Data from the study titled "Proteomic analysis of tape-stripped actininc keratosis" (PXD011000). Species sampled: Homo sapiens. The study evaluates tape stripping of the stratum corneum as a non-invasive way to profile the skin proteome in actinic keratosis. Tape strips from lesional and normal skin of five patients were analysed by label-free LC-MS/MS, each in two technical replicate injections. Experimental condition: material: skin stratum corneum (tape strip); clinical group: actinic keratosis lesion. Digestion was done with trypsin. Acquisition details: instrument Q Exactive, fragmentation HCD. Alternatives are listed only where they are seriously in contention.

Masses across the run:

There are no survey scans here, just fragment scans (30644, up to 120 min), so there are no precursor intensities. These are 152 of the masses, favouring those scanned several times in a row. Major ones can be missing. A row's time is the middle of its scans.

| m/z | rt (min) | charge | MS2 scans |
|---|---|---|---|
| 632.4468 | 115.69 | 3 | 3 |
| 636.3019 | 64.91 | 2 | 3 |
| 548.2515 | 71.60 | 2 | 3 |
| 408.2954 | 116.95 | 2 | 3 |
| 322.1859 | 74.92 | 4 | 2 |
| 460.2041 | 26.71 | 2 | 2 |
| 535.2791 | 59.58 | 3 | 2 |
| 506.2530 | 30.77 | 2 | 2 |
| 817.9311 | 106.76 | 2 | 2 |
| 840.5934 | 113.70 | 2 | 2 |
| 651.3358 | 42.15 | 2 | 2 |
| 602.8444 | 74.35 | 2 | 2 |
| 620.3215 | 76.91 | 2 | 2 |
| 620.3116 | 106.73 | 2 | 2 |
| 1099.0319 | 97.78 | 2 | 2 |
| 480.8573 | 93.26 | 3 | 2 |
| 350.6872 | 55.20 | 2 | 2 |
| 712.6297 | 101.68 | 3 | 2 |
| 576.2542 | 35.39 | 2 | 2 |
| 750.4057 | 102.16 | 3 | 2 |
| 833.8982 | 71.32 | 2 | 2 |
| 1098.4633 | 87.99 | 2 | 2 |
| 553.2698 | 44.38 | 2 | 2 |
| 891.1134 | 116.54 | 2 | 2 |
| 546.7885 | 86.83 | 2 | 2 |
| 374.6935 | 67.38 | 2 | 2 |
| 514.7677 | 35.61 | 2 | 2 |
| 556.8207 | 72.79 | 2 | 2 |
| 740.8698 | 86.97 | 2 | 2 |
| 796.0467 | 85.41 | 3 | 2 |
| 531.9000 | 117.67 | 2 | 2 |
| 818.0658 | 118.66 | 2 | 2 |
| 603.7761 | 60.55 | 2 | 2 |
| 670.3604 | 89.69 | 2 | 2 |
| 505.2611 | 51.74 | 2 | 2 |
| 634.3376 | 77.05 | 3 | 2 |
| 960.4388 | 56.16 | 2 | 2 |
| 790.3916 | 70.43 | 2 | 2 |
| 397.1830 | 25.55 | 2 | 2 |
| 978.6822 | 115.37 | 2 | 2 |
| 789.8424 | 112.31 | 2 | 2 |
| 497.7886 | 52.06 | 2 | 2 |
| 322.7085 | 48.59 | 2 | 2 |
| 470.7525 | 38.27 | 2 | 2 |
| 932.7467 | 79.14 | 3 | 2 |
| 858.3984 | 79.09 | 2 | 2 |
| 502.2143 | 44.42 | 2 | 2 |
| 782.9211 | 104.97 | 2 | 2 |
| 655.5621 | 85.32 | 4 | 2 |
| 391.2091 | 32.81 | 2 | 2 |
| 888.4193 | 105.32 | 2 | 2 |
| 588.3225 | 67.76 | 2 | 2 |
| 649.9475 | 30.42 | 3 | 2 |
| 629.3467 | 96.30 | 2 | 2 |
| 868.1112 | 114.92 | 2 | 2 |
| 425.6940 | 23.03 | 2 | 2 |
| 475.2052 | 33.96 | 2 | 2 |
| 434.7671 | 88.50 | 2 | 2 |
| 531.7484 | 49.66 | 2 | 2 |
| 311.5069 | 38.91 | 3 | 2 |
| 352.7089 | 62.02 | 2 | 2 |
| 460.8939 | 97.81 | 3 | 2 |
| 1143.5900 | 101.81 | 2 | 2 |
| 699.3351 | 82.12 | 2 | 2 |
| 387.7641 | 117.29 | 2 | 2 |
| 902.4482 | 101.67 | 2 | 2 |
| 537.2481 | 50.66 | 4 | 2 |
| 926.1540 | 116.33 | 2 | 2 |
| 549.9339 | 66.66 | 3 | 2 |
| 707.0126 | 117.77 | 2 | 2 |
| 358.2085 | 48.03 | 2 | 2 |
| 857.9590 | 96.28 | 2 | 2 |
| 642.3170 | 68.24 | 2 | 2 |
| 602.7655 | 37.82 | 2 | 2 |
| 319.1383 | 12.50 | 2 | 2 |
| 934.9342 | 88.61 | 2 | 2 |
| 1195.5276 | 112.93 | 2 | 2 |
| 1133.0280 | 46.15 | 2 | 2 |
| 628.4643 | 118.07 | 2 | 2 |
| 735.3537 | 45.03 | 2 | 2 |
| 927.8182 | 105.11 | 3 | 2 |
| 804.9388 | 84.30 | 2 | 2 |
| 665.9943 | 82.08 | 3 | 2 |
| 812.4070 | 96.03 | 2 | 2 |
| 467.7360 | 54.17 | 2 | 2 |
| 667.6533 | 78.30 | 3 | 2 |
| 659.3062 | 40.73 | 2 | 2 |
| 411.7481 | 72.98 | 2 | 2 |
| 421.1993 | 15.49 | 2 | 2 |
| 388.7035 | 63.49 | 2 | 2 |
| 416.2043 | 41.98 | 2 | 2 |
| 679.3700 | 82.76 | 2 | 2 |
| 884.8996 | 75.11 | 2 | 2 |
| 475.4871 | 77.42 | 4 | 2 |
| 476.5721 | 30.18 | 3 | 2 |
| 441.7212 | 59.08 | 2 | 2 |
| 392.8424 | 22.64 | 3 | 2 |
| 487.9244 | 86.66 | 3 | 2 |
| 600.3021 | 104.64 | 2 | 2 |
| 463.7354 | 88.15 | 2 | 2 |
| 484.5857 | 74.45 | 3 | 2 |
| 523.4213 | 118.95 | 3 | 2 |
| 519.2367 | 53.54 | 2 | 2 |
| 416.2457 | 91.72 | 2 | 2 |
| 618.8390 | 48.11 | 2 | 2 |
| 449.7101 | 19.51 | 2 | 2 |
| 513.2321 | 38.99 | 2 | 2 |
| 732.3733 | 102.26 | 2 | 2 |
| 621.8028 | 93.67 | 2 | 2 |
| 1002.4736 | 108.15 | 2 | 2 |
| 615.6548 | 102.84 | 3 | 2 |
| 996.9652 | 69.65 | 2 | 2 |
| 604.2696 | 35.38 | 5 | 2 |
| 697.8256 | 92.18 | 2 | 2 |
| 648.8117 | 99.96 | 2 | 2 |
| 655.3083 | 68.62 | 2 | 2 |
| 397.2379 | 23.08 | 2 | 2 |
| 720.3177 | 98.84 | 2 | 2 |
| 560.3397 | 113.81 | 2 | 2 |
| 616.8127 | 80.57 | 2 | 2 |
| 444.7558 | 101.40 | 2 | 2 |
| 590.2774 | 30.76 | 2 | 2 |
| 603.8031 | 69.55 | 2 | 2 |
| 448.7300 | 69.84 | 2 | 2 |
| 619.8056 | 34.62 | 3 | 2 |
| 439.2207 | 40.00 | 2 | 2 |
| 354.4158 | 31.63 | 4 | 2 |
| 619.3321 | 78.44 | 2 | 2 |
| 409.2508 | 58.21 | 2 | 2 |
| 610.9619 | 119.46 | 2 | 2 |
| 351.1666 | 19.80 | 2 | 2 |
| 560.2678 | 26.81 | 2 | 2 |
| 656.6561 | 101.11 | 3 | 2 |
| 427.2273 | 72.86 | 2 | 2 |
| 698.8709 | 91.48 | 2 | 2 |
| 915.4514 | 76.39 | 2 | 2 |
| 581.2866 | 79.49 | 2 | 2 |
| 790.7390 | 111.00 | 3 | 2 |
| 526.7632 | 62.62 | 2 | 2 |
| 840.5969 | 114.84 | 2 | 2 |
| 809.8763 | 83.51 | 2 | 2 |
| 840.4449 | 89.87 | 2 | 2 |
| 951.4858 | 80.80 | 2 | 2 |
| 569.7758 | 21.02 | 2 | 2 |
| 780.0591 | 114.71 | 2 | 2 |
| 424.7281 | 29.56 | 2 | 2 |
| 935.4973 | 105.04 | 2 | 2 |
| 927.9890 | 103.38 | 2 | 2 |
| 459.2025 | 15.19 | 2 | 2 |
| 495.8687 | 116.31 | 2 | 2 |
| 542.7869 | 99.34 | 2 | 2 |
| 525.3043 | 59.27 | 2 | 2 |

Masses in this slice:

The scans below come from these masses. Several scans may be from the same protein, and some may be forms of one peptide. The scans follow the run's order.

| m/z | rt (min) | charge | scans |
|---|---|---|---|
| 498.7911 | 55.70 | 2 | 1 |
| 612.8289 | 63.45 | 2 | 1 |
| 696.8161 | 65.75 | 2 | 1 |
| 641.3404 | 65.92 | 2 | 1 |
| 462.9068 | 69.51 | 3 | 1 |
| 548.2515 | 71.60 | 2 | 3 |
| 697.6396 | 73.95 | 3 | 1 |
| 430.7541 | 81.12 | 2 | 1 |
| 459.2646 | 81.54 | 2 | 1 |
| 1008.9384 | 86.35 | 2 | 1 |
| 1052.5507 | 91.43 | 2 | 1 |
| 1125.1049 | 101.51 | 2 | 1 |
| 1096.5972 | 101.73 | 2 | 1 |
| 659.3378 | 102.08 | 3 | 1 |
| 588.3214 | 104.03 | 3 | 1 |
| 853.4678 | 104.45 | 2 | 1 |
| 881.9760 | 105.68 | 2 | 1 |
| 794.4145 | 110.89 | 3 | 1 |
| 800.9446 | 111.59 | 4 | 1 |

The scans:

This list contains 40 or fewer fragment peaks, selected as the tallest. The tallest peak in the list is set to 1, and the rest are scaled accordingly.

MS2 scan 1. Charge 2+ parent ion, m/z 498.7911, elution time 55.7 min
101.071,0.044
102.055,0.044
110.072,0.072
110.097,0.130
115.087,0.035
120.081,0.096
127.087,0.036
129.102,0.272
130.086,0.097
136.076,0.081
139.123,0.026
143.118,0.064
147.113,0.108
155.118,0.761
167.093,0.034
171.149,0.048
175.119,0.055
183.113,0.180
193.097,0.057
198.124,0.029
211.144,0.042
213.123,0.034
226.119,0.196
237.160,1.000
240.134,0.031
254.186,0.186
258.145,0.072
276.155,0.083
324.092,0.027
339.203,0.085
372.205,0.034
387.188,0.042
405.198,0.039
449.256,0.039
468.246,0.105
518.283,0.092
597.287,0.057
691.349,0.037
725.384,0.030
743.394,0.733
Peak labels: 101.071 (imm. Q) | 102.055 (imm. E) | 129.102 (y1-H2O) | 130.086 (y1-NH3) | 147.113 (y1) | 198.124 (internal PQ-CO) | 226.119 (internal PQ) | 237.160 (b2-NH3) | 254.186 (b2) | 258.145 (y2-H2O) | 276.155 (y2) | 339.203 (internal PQL) | 372.205 (y6 2+) | 387.188 (y3-H2O) | 405.198 (y3) | 468.246 (internal PQLE) | 518.283 (y4) | 597.287 (internal PQLEE) | 725.384 (y6-H2O) | 743.394 (y6)
Top candidate: (+26)-VKPQLEEK 30%

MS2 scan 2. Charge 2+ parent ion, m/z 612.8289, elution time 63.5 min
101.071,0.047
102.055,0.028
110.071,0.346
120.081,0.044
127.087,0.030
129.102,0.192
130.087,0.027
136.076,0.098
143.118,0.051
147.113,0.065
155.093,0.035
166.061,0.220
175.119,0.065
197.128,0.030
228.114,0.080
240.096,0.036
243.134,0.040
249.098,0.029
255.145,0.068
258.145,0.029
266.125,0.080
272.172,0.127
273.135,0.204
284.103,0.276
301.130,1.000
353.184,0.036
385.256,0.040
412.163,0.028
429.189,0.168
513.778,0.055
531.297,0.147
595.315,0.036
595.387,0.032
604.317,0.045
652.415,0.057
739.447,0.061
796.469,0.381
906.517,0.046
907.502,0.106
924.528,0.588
Peak labels: 101.071 (imm. Q) | 110.071 (imm. H) | 136.076 (imm. Y) | 175.119 (y1) | 255.145 (y2-NH3) | 266.125 (internal HQ) | 272.172 (y2) | 273.135 (a2) | 301.130 (b2) | 385.256 (y3) | 412.163 (b3-NH3) | 429.189 (b3) | 531.297 (y10 2+) | 595.387 (y5) | 604.317 (precursor-NH3 2+) | 652.415 (y6) | 739.447 (y7) | 796.469 (y8) | 906.517 (y9-H2O) | 907.502 (y9-NH3) | 924.528 (y9)
Top candidate: YHQGSGPILPR 99%

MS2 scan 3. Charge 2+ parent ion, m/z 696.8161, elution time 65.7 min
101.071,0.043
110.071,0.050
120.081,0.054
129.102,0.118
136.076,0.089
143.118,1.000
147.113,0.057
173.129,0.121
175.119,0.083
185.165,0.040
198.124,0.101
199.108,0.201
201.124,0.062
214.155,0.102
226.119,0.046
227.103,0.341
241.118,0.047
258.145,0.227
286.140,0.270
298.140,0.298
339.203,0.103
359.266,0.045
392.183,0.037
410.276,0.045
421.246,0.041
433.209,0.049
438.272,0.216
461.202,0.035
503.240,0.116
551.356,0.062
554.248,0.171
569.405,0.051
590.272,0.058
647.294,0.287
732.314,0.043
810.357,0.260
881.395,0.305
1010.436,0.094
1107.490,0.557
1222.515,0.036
Peak labels: 136.076 (imm. Y) | 143.118 (a1) | 175.119 (y1) | 199.108 (internal PE-CO) | 227.103 (internal PE) | 258.145 (a2) | 286.140 (b2) | 298.140 (internal PEA) | 461.202 (internal PEAY) | 503.240 (y4) | 554.248 (y10 2+) | 590.272 (y5) | 647.294 (y6) | 810.357 (y7) | 881.395 (y8) | 1010.436 (y9) | 1107.490 (y10) | 1222.515 (y11)
Top candidate: (cam)-LDPEAYGSPC(cam)AR 85%

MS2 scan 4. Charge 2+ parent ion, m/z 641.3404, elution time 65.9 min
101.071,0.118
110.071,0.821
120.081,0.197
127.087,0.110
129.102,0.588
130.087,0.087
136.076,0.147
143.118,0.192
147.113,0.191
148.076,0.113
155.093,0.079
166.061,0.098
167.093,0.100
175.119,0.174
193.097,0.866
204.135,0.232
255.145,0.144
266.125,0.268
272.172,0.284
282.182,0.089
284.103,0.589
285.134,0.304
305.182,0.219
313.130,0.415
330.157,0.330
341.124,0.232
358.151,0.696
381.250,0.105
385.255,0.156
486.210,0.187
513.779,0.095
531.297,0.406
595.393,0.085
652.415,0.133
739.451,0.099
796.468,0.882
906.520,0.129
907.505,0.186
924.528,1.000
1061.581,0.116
Compared with scan 2, the neutral mass is about 57.02 Da heavier. Shared peaks include scan 2's y2, y3, y5, y6, y7, y8, y9 and y10 2+. Shifted by that mass: scan 2's b2 to 358.151, b3 to 486.210.
Peak labels: 101.071 (imm. Q) | 110.071 (imm. H) | 136.076 (imm. Y) | 175.119 (y1) | 193.097 (a1) | 255.145 (y2-NH3) | 266.125 (internal HQ) | 272.172 (y2) | 330.157 (a2) | 358.151 (b2) | 381.250 (internal GPIL) | 385.255 (y3) | 486.210 (b3) | 531.297 (y10 2+) | 595.393 (y5) | 652.415 (y6) | 739.451 (y7) | 796.468 (y8) | 906.520 (y9-H2O) | 907.505 (y9-NH3) | 924.528 (y9) | 1061.581 (y10)
Top candidate: (cam)-YHQGSGPILPR 85%

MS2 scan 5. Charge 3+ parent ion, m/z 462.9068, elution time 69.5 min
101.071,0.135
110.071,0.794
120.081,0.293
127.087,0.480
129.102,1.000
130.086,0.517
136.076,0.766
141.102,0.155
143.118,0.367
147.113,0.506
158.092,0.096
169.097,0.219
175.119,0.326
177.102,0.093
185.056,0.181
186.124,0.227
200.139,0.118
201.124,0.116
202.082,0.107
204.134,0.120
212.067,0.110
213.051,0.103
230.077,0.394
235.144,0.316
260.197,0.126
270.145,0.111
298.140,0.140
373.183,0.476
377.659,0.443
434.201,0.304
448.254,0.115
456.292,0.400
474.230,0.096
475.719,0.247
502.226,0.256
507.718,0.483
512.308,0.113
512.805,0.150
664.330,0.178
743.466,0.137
Peak labels: 110.071 (imm. H) | 129.102 (y1-H2O) | 130.086 (y1-NH3) | 147.113 (y1) | 260.197 (y2) | 373.183 (b3) | 377.659 (b6 2+) | 434.201 (b7 2+) | 474.230 (a4) | 502.226 (b4) | 507.718 (b8 2+)
Top candidate: RTDEHDLM(ox)LLK 99%

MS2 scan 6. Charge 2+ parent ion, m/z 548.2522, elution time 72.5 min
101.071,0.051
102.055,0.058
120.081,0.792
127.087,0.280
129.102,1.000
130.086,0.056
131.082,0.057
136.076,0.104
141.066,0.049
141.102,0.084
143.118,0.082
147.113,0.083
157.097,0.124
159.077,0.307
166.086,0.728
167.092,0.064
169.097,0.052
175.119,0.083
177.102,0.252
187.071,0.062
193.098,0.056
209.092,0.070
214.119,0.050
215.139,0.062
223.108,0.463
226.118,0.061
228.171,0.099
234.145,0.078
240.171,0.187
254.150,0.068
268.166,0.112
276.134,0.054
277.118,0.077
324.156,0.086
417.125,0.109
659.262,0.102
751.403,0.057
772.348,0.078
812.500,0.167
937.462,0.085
Peak labels: 120.081 (imm. F) | 166.086 (y1) | 167.092 (y1 isotope) | 223.108 (y2) | 226.118 (b2-NH3) | 324.156 (y3) | 417.125 (internal DDE(cam)) | 659.262 (b5) | 772.348 (b6)
Top candidate: NKDDE(cam)LTGF 25% / (cam)-NKDDELTGF 20% / NKDD(cam)ELTGF 10% / NKD(cam)DELTGF 10%
These differ only in where the modification sits.

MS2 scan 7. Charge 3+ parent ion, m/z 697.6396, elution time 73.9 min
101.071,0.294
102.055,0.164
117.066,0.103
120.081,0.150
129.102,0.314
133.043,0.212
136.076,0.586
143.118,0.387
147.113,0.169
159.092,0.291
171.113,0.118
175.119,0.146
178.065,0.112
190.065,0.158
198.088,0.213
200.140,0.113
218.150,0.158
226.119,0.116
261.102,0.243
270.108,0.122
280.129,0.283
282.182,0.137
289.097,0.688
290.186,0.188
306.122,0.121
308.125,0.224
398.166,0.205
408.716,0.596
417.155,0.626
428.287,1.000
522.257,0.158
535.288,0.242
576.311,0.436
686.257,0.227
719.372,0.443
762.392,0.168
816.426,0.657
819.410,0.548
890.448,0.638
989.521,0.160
Peak labels: 101.071 (imm. Q) | 133.043 (imm. C(cam)) | 159.092 (imm. W) | 175.119 (y1) | 190.065 (a1) | 261.102 (a2) | 270.108 (internal PGD) | 289.097 (b2) | 398.166 (internal QPGD) | 417.155 (b3) | 576.311 (y6) | 686.257 (b6) | 762.392 (y7) | 819.410 (y8) | 890.448 (y9) | 989.521 (y10)
Top candidate: (cam)-C(cam)AQPGDQC(cam)QVAGWGTTAAR 40%

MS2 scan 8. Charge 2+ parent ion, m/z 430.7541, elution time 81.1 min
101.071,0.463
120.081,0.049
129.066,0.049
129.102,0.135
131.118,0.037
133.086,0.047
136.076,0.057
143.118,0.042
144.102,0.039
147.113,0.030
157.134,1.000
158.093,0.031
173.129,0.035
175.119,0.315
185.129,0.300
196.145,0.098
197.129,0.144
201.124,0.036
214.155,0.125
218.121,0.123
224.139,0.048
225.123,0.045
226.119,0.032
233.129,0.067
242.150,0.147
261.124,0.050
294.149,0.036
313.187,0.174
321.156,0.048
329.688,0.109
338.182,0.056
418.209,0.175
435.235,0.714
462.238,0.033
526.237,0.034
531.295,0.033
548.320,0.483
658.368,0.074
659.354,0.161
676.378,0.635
Peak labels: 101.071 (imm. Q) | 136.076 (imm. Y) | 157.134 (a2) | 158.093 (y1-NH3) | 175.119 (y1) | 185.129 (b2) | 214.155 (internal LQ-CO) | 233.129 (internal PY-CO) | 242.150 (internal LQ) | 261.124 (internal PY) | 313.187 (b3) | 321.156 (y2-NH3) | 338.182 (y2) | 418.209 (y3-NH3) | 435.235 (y3) | 531.295 (y4-NH3) | 548.320 (y4) | 659.354 (y5-NH3) | 676.378 (y5)
Top candidate: ALQLPYR 99%

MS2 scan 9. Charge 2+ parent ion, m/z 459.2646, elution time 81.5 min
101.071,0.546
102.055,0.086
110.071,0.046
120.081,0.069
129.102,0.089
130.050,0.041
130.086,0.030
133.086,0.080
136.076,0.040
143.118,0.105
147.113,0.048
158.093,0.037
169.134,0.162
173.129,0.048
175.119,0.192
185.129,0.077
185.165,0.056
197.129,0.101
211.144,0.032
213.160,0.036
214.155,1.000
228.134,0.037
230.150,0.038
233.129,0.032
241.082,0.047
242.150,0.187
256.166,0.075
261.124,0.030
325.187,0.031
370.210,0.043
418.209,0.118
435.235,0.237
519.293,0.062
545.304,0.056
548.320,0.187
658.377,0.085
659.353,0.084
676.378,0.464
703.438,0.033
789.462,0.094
Against scan 8, this peptide measures about 57.02 Da heavier. The peaks in common include that scan's y1, y3, y4 and y5. Moved by the same mass: scan 8's b2 to 242.150, b3 to 370.210.
Peak labels: 101.071 (a1) | 136.076 (imm. Y) | 158.093 (y1-NH3) | 175.119 (y1) | 211.144 (internal LP) | 214.155 (a2) | 233.129 (internal PY-CO) | 242.150 (b2) | 261.124 (internal PY) | 370.210 (b3) | 418.209 (y3-NH3) | 435.235 (y3) | 548.320 (y4) | 659.353 (y5-NH3) | 676.378 (y5) | 789.462 (y6)
Top candidate: (cam)-ALQLPYR 80%

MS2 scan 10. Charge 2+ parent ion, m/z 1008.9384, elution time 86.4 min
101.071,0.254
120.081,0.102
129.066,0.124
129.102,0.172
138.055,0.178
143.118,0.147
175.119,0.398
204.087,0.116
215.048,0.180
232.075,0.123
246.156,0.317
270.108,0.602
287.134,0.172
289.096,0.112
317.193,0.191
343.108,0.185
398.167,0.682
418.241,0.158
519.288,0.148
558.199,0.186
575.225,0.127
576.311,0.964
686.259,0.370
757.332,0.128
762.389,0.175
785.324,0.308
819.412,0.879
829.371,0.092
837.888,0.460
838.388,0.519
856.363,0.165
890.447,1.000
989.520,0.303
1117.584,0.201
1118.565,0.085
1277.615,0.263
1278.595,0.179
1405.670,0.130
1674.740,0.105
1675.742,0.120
Peak labels: 101.071 (imm. Q) | 129.066 (internal AG) | 175.119 (y1) | 215.048 (b2) | 246.156 (y2) | 270.108 (internal PGD) | 289.096 (internal QC(cam)) | 317.193 (y3) | 343.108 (b3) | 398.167 (internal QPGD) | 418.241 (y4) | 519.288 (y5) | 558.199 (internal PGDQC(cam)) | 576.311 (y6) | 686.259 (internal PGDQC(cam)Q) | 762.389 (y7) | 819.412 (y8) | 829.371 (y16-NH3 2+) | 837.888 (y16 2+) | 838.388 (y16 2+ isotope) | 890.447 (y9) | 989.520 (y10) | 1117.584 (y11) | 1277.615 (y12) | 1405.670 (y13)
Top candidate: C(pyrocam)AQPGDQC(cam)QVAGWGTTAAR 75%

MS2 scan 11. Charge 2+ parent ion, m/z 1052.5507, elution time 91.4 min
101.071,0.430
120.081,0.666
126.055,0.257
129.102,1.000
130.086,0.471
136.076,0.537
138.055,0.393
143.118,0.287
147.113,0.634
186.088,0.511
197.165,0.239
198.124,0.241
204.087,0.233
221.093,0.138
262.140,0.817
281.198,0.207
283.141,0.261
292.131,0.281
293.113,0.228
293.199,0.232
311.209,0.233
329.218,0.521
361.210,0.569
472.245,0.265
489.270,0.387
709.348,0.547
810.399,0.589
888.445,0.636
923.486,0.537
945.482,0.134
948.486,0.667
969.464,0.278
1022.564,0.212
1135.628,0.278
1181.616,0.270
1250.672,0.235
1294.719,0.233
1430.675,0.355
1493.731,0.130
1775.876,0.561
Peak labels: 101.071 (imm. Q) | 129.102 (y1-H2O) | 130.086 (y1-NH3) | 136.076 (imm. Y) | 147.113 (y1) | 186.088 (internal GQ) | 198.124 (b2-H2O) | 221.093 (internal GY) | 262.140 (y2) | 283.141 (internal PGQ) | 292.131 (internal YQ) | 311.209 (b3-H2O) | 329.218 (b3) | 361.210 (y3) | 472.245 (y4-NH3) | 489.270 (y4) | 709.348 (y6) | 810.399 (y7) | 888.445 (y16 2+) | 923.486 (y8) | 969.464 (b9) | 1022.564 (y9) | 1135.628 (y10) | 1181.616 (b11) | 1250.672 (y11) | 1294.719 (b12) | 1493.731 (y13) | 1775.876 (y16)
Top candidate: KSLPGQNEDLVLTGYQVDK 99%

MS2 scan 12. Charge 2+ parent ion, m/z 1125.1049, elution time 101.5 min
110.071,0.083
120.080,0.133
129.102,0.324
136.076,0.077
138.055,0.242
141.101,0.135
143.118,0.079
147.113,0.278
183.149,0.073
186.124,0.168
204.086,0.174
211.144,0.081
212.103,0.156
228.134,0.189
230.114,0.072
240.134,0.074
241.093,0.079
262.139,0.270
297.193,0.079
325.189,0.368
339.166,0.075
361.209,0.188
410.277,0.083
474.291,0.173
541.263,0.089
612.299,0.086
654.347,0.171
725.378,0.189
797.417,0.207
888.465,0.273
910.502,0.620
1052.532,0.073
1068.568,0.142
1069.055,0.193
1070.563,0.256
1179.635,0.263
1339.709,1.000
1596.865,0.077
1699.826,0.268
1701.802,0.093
Peak labels: 129.102 (y1-H2O) | 147.113 (y1) | 183.149 (a2) | 211.144 (b2) | 212.103 (internal PGG) | 228.134 (internal GGL) | 262.139 (y2) | 297.193 (a4) | 325.189 (b4) | 361.209 (y3) | 474.291 (y4) | 541.263 (internal PGGLSE) | 654.347 (b7) | 725.378 (b8) | 888.465 (b17 2+) | 910.502 (b9) | 1068.568 (y20 2+) | 1070.563 (y9) | 1179.635 (b12) | 1339.709 (y12)
Top candidate: IPGGLSEAK(cam)PATPEIQEIVDK 85%

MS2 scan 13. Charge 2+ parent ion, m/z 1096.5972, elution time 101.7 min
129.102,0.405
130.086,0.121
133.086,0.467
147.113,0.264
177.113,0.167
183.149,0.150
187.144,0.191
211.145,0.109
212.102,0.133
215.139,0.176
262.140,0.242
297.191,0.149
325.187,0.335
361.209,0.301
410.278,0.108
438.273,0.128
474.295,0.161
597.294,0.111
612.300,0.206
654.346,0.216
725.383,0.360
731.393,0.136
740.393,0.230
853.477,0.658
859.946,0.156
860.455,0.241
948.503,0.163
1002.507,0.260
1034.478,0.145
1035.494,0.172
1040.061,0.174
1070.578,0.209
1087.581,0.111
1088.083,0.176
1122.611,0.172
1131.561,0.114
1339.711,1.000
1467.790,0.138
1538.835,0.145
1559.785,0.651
Against scan 12, this peptide measures about 57.02 Da lighter. Recurring here: scan 12's b7, b8, y1, y2, y3, y4, y9 and y12. Shifted by that mass, divided by the ion's charge: scan 12's b9 to 853.477, b12 to 1122.611, b17 2+ to 859.946, y20 2+ to 1040.061.
Peak labels: 129.102 (y1-H2O) | 130.086 (y1-NH3) | 147.113 (y1) | 183.149 (a2) | 211.145 (b2) | 212.102 (internal PGG) | 262.140 (y2) | 297.191 (a4) | 325.187 (b4) | 361.209 (y3) | 410.278 (a5) | 438.273 (b5) | 474.295 (y4) | 654.346 (b7) | 725.383 (b8) | 731.393 (y6) | 853.477 (b9) | 859.946 (b17 2+) | 860.455 (b17 2+ isotope) | 1040.061 (y20 2+) | 1070.578 (y9) | 1087.581 (precursor-H2O 2+) | 1088.083 (precursor-NH3 2+) | 1122.611 (b12) | 1339.711 (y12) | 1467.790 (y13) | 1538.835 (y14)
Top candidate: IPGGLSEAKPATPEIQEIVDK 99%

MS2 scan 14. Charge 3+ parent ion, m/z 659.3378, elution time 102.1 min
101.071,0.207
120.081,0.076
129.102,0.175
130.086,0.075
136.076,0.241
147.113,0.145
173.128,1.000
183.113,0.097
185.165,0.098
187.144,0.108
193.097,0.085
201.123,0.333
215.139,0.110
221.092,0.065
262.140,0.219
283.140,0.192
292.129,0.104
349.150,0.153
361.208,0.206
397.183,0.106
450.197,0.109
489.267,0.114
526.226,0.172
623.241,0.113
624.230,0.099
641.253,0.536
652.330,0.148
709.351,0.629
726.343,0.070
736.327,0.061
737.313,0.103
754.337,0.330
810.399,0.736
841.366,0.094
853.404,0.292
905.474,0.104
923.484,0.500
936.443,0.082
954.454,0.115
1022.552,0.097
Against scan 11, this peptide measures about 128.10 Da lighter. Shared peaks include that scan's y1, y2, y3, y4, y6, y7, y8 and y9. Shifted by that mass: scan 11's b3 to 201.123 (b2 here), b9 to 841.366 (b8 here).
Peak labels: 101.071 (imm. Q) | 129.102 (y1-H2O) | 130.086 (y1-NH3) | 136.076 (imm. Y) | 147.113 (y1) | 173.128 (a2) | 183.113 (b2-H2O) | 187.144 (internal LT-CO) | 193.097 (internal GY-CO) | 201.123 (b2) | 215.139 (internal LT) | 221.092 (internal GY) | 262.140 (y2) | 283.140 (internal PGQ) | 292.129 (internal YQ) | 349.150 (internal GYQ) | 361.208 (y3) | 397.183 (internal PGQN) | 450.197 (internal TGYQ) | 489.267 (y4) | 526.226 (internal PGQNE) | 641.253 (internal PGQNED) | 652.330 (y5) | 709.351 (y6) | 726.343 (b7) | 810.399 (y7) | 841.366 (b8) | 905.474 (y8-H2O) | 923.484 (y8) | 936.443 (b9-H2O) | 954.454 (b9) | 1022.552 (y9)
Top candidate: SLPGQNEDLVLTGYQVDK 99%

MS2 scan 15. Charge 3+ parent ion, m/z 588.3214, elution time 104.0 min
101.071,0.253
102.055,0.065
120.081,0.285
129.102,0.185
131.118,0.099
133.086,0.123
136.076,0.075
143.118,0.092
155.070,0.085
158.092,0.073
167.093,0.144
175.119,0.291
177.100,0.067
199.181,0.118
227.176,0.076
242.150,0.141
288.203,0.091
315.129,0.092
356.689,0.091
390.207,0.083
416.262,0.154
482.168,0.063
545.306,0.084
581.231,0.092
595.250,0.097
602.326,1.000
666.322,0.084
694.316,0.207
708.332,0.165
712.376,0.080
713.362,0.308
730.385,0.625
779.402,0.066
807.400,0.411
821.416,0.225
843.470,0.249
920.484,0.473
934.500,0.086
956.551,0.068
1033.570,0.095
Peak labels: 101.071 (imm. Q) | 102.055 (imm. E) | 129.102 (a1) | 158.092 (y1-NH3) | 175.119 (y1) | 199.181 (internal LL-CO) | 227.176 (internal LL) | 242.150 (internal LQ) | 288.203 (y2) | 315.129 (internal QGE) | 356.689 (y6-H2O 2+) | 416.262 (y3) | 545.306 (y4) | 581.231 (b5) | 602.326 (y5) | 666.322 (a6) | 694.316 (b6) | 712.376 (y6-H2O) | 713.362 (y6-NH3) | 730.385 (y6) | 779.402 (a7) | 807.400 (b7) | 843.470 (y7) | 920.484 (b8) | 956.551 (y8) | 1033.570 (b9)
Top candidate: (cam)-VGDDHLLLLQGEQLR 55% / VGDDH(cam)LLLLQGEQLR 15%
These differ only in where the modification sits.

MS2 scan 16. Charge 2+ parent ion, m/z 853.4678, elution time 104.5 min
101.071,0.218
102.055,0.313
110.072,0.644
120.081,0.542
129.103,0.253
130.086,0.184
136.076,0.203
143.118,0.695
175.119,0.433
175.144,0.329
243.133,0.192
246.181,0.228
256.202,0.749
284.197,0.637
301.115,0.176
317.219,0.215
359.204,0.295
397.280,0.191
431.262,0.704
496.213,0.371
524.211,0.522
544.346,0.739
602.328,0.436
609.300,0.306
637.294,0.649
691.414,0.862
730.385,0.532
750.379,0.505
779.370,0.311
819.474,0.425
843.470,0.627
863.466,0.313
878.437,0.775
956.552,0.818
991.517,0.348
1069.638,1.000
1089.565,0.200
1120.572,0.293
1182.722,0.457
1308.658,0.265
Peak labels: 101.071 (imm. Q) | 102.055 (imm. E) | 110.072 (imm. H) | 129.103 (a2) | 175.119 (y1) | 496.213 (a5) | 524.211 (b5) | 602.328 (y5) | 609.300 (a6) | 637.294 (b6) | 730.385 (y6) | 750.379 (b7) | 843.470 (y7) | 863.466 (b8) | 956.552 (y8) | 1069.638 (y9) | 1182.722 (y10)
Top candidate: VGDDHLLLLQGEQLR 99%

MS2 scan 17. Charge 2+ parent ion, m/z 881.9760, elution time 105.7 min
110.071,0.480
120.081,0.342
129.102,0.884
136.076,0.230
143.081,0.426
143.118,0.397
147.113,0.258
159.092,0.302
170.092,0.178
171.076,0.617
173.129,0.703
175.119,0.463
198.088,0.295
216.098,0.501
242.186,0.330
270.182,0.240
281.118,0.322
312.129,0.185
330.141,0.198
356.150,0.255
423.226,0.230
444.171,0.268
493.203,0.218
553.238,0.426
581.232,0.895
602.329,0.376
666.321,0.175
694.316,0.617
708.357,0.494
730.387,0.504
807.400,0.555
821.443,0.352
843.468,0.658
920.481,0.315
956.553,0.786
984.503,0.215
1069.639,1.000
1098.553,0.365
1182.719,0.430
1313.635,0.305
Against scan 16, the neutral mass is about 57.02 Da heavier. The peaks in common include that scan's y1, y5, y6, y7, y8, y9 and y10. Moved by the same mass: that scan's b5 to 581.232, b6 to 694.316, b7 to 807.400, b8 to 920.481.
Peak labels: 110.071 (imm. H) | 129.102 (a1) | 175.119 (y1) | 444.171 (b4) | 553.238 (a5) | 581.232 (b5) | 602.329 (y5) | 666.321 (a6) | 694.316 (b6) | 730.387 (y6) | 807.400 (b7) | 843.468 (y7) | 920.481 (b8) | 956.553 (y8) | 1069.639 (y9) | 1182.719 (y10)
Top candidate: (cam)-VGDDHLLLLQGEQLR 65%

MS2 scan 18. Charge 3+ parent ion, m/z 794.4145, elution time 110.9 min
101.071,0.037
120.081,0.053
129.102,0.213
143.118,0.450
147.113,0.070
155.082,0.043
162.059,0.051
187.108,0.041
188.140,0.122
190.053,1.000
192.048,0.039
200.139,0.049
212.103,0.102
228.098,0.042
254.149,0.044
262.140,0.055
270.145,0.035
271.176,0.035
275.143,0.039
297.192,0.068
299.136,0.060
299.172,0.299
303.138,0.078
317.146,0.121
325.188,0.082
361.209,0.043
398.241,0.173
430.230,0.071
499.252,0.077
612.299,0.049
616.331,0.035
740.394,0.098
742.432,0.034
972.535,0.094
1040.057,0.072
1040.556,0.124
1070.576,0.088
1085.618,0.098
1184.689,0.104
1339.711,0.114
Compared with scan 12, this peptide measures about 132.03 Da heavier. Recurring here: scan 12's y1, y2, y3, y9 and y12.
Peak labels: 101.071 (imm. Q) | 129.102 (y1-H2O) | 147.113 (y1) | 162.059 (a1) | 190.053 (b1) | 212.103 (internal PGG) | 262.140 (y2) | 270.145 (internal PAT) | 275.143 (a2) | 297.192 (internal AKP) | 303.138 (b2) | 325.188 (internal IPGG) | 361.209 (y3) | 398.241 (internal KPAT) | 1040.057 (y20 2+) | 1040.556 (y20 2+ isotope) | 1070.576 (y9) | 1339.711 (y12)
Top candidate: (ac)-M(ox)IPGGLSEAKPATPEIQEIVDK 90%

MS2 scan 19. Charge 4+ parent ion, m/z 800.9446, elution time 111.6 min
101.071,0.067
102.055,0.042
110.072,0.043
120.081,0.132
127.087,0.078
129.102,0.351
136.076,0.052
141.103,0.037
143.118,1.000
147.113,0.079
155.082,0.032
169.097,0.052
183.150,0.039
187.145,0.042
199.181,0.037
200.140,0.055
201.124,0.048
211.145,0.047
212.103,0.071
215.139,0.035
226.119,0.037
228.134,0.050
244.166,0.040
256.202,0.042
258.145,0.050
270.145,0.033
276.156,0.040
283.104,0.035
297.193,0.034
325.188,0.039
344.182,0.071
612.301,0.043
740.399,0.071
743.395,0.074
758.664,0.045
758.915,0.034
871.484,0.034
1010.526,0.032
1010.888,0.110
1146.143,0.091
Peak labels: none
Top candidate: unknown

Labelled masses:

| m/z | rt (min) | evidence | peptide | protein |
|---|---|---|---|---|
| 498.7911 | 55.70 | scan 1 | (+26)-VKPQLEEK (only a guess) | CSTA, if the peptide is right |
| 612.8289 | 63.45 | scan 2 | YHQGSGPILPR | KLK10 |
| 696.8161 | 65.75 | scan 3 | (cam)-LDPEAYGSPC(cam)AR | KLK10 |
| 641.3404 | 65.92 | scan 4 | (cam)-YHQGSGPILPR | KLK10 |
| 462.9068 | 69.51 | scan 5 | RTDEHDLM(ox)LLK | KLK10 |
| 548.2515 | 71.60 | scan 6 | NKDDE(cam)LTGF (only a guess) | CSTA, if the peptide is right |
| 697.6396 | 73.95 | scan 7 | (cam)-C(cam)AQPGDQC(cam)QVAGWGTTAAR (only a guess) | KLK10, if the peptide is right |
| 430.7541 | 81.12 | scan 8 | ALQLPYR | KLK10 |
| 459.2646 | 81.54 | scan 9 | (cam)-ALQLPYR (uncertain) | KLK10, if the peptide is right |
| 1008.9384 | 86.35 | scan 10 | C(pyrocam)AQPGDQC(cam)QVAGWGTTAAR (uncertain) | KLK10, if the peptide is right |
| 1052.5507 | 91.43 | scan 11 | KSLPGQNEDLVLTGYQVDK | CSTA |
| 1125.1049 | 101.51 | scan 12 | IPGGLSEAK(cam)PATPEIQEIVDK | CSTA |
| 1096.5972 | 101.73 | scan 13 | IPGGLSEAKPATPEIQEIVDK | CSTA |
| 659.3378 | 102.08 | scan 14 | SLPGQNEDLVLTGYQVDK | CSTA |
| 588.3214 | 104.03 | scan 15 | (cam)-VGDDHLLLLQGEQLR (uncertain) | KLK10, if the peptide is right |
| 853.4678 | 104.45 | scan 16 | VGDDHLLLLQGEQLR | KLK10 |
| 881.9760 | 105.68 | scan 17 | (cam)-VGDDHLLLLQGEQLR (uncertain) | KLK10, if the peptide is right |
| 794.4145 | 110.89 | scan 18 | (ac)-M(ox)IPGGLSEAKPATPEIQEIVDK | CSTA |
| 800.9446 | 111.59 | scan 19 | not assigned | - |

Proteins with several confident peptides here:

- Scans 2, 3, 4, 5, 8 and 16: 5 peptides of Kallikrein-10 (KLK10, O43240). These scans cover residues 43-54, 96-110, 121-142 and 155-161 of its 276 residues. Scans 7, 9, 10, 15 and 17 may belong here too.
- Scans 11, 12, 13, 14 and 18: 4 peptides of Cystatin-A (CSTA, P01040). These scans cover residues 1-22 and 71-89 of its 98 residues. Scans 1 and 6 may belong here too.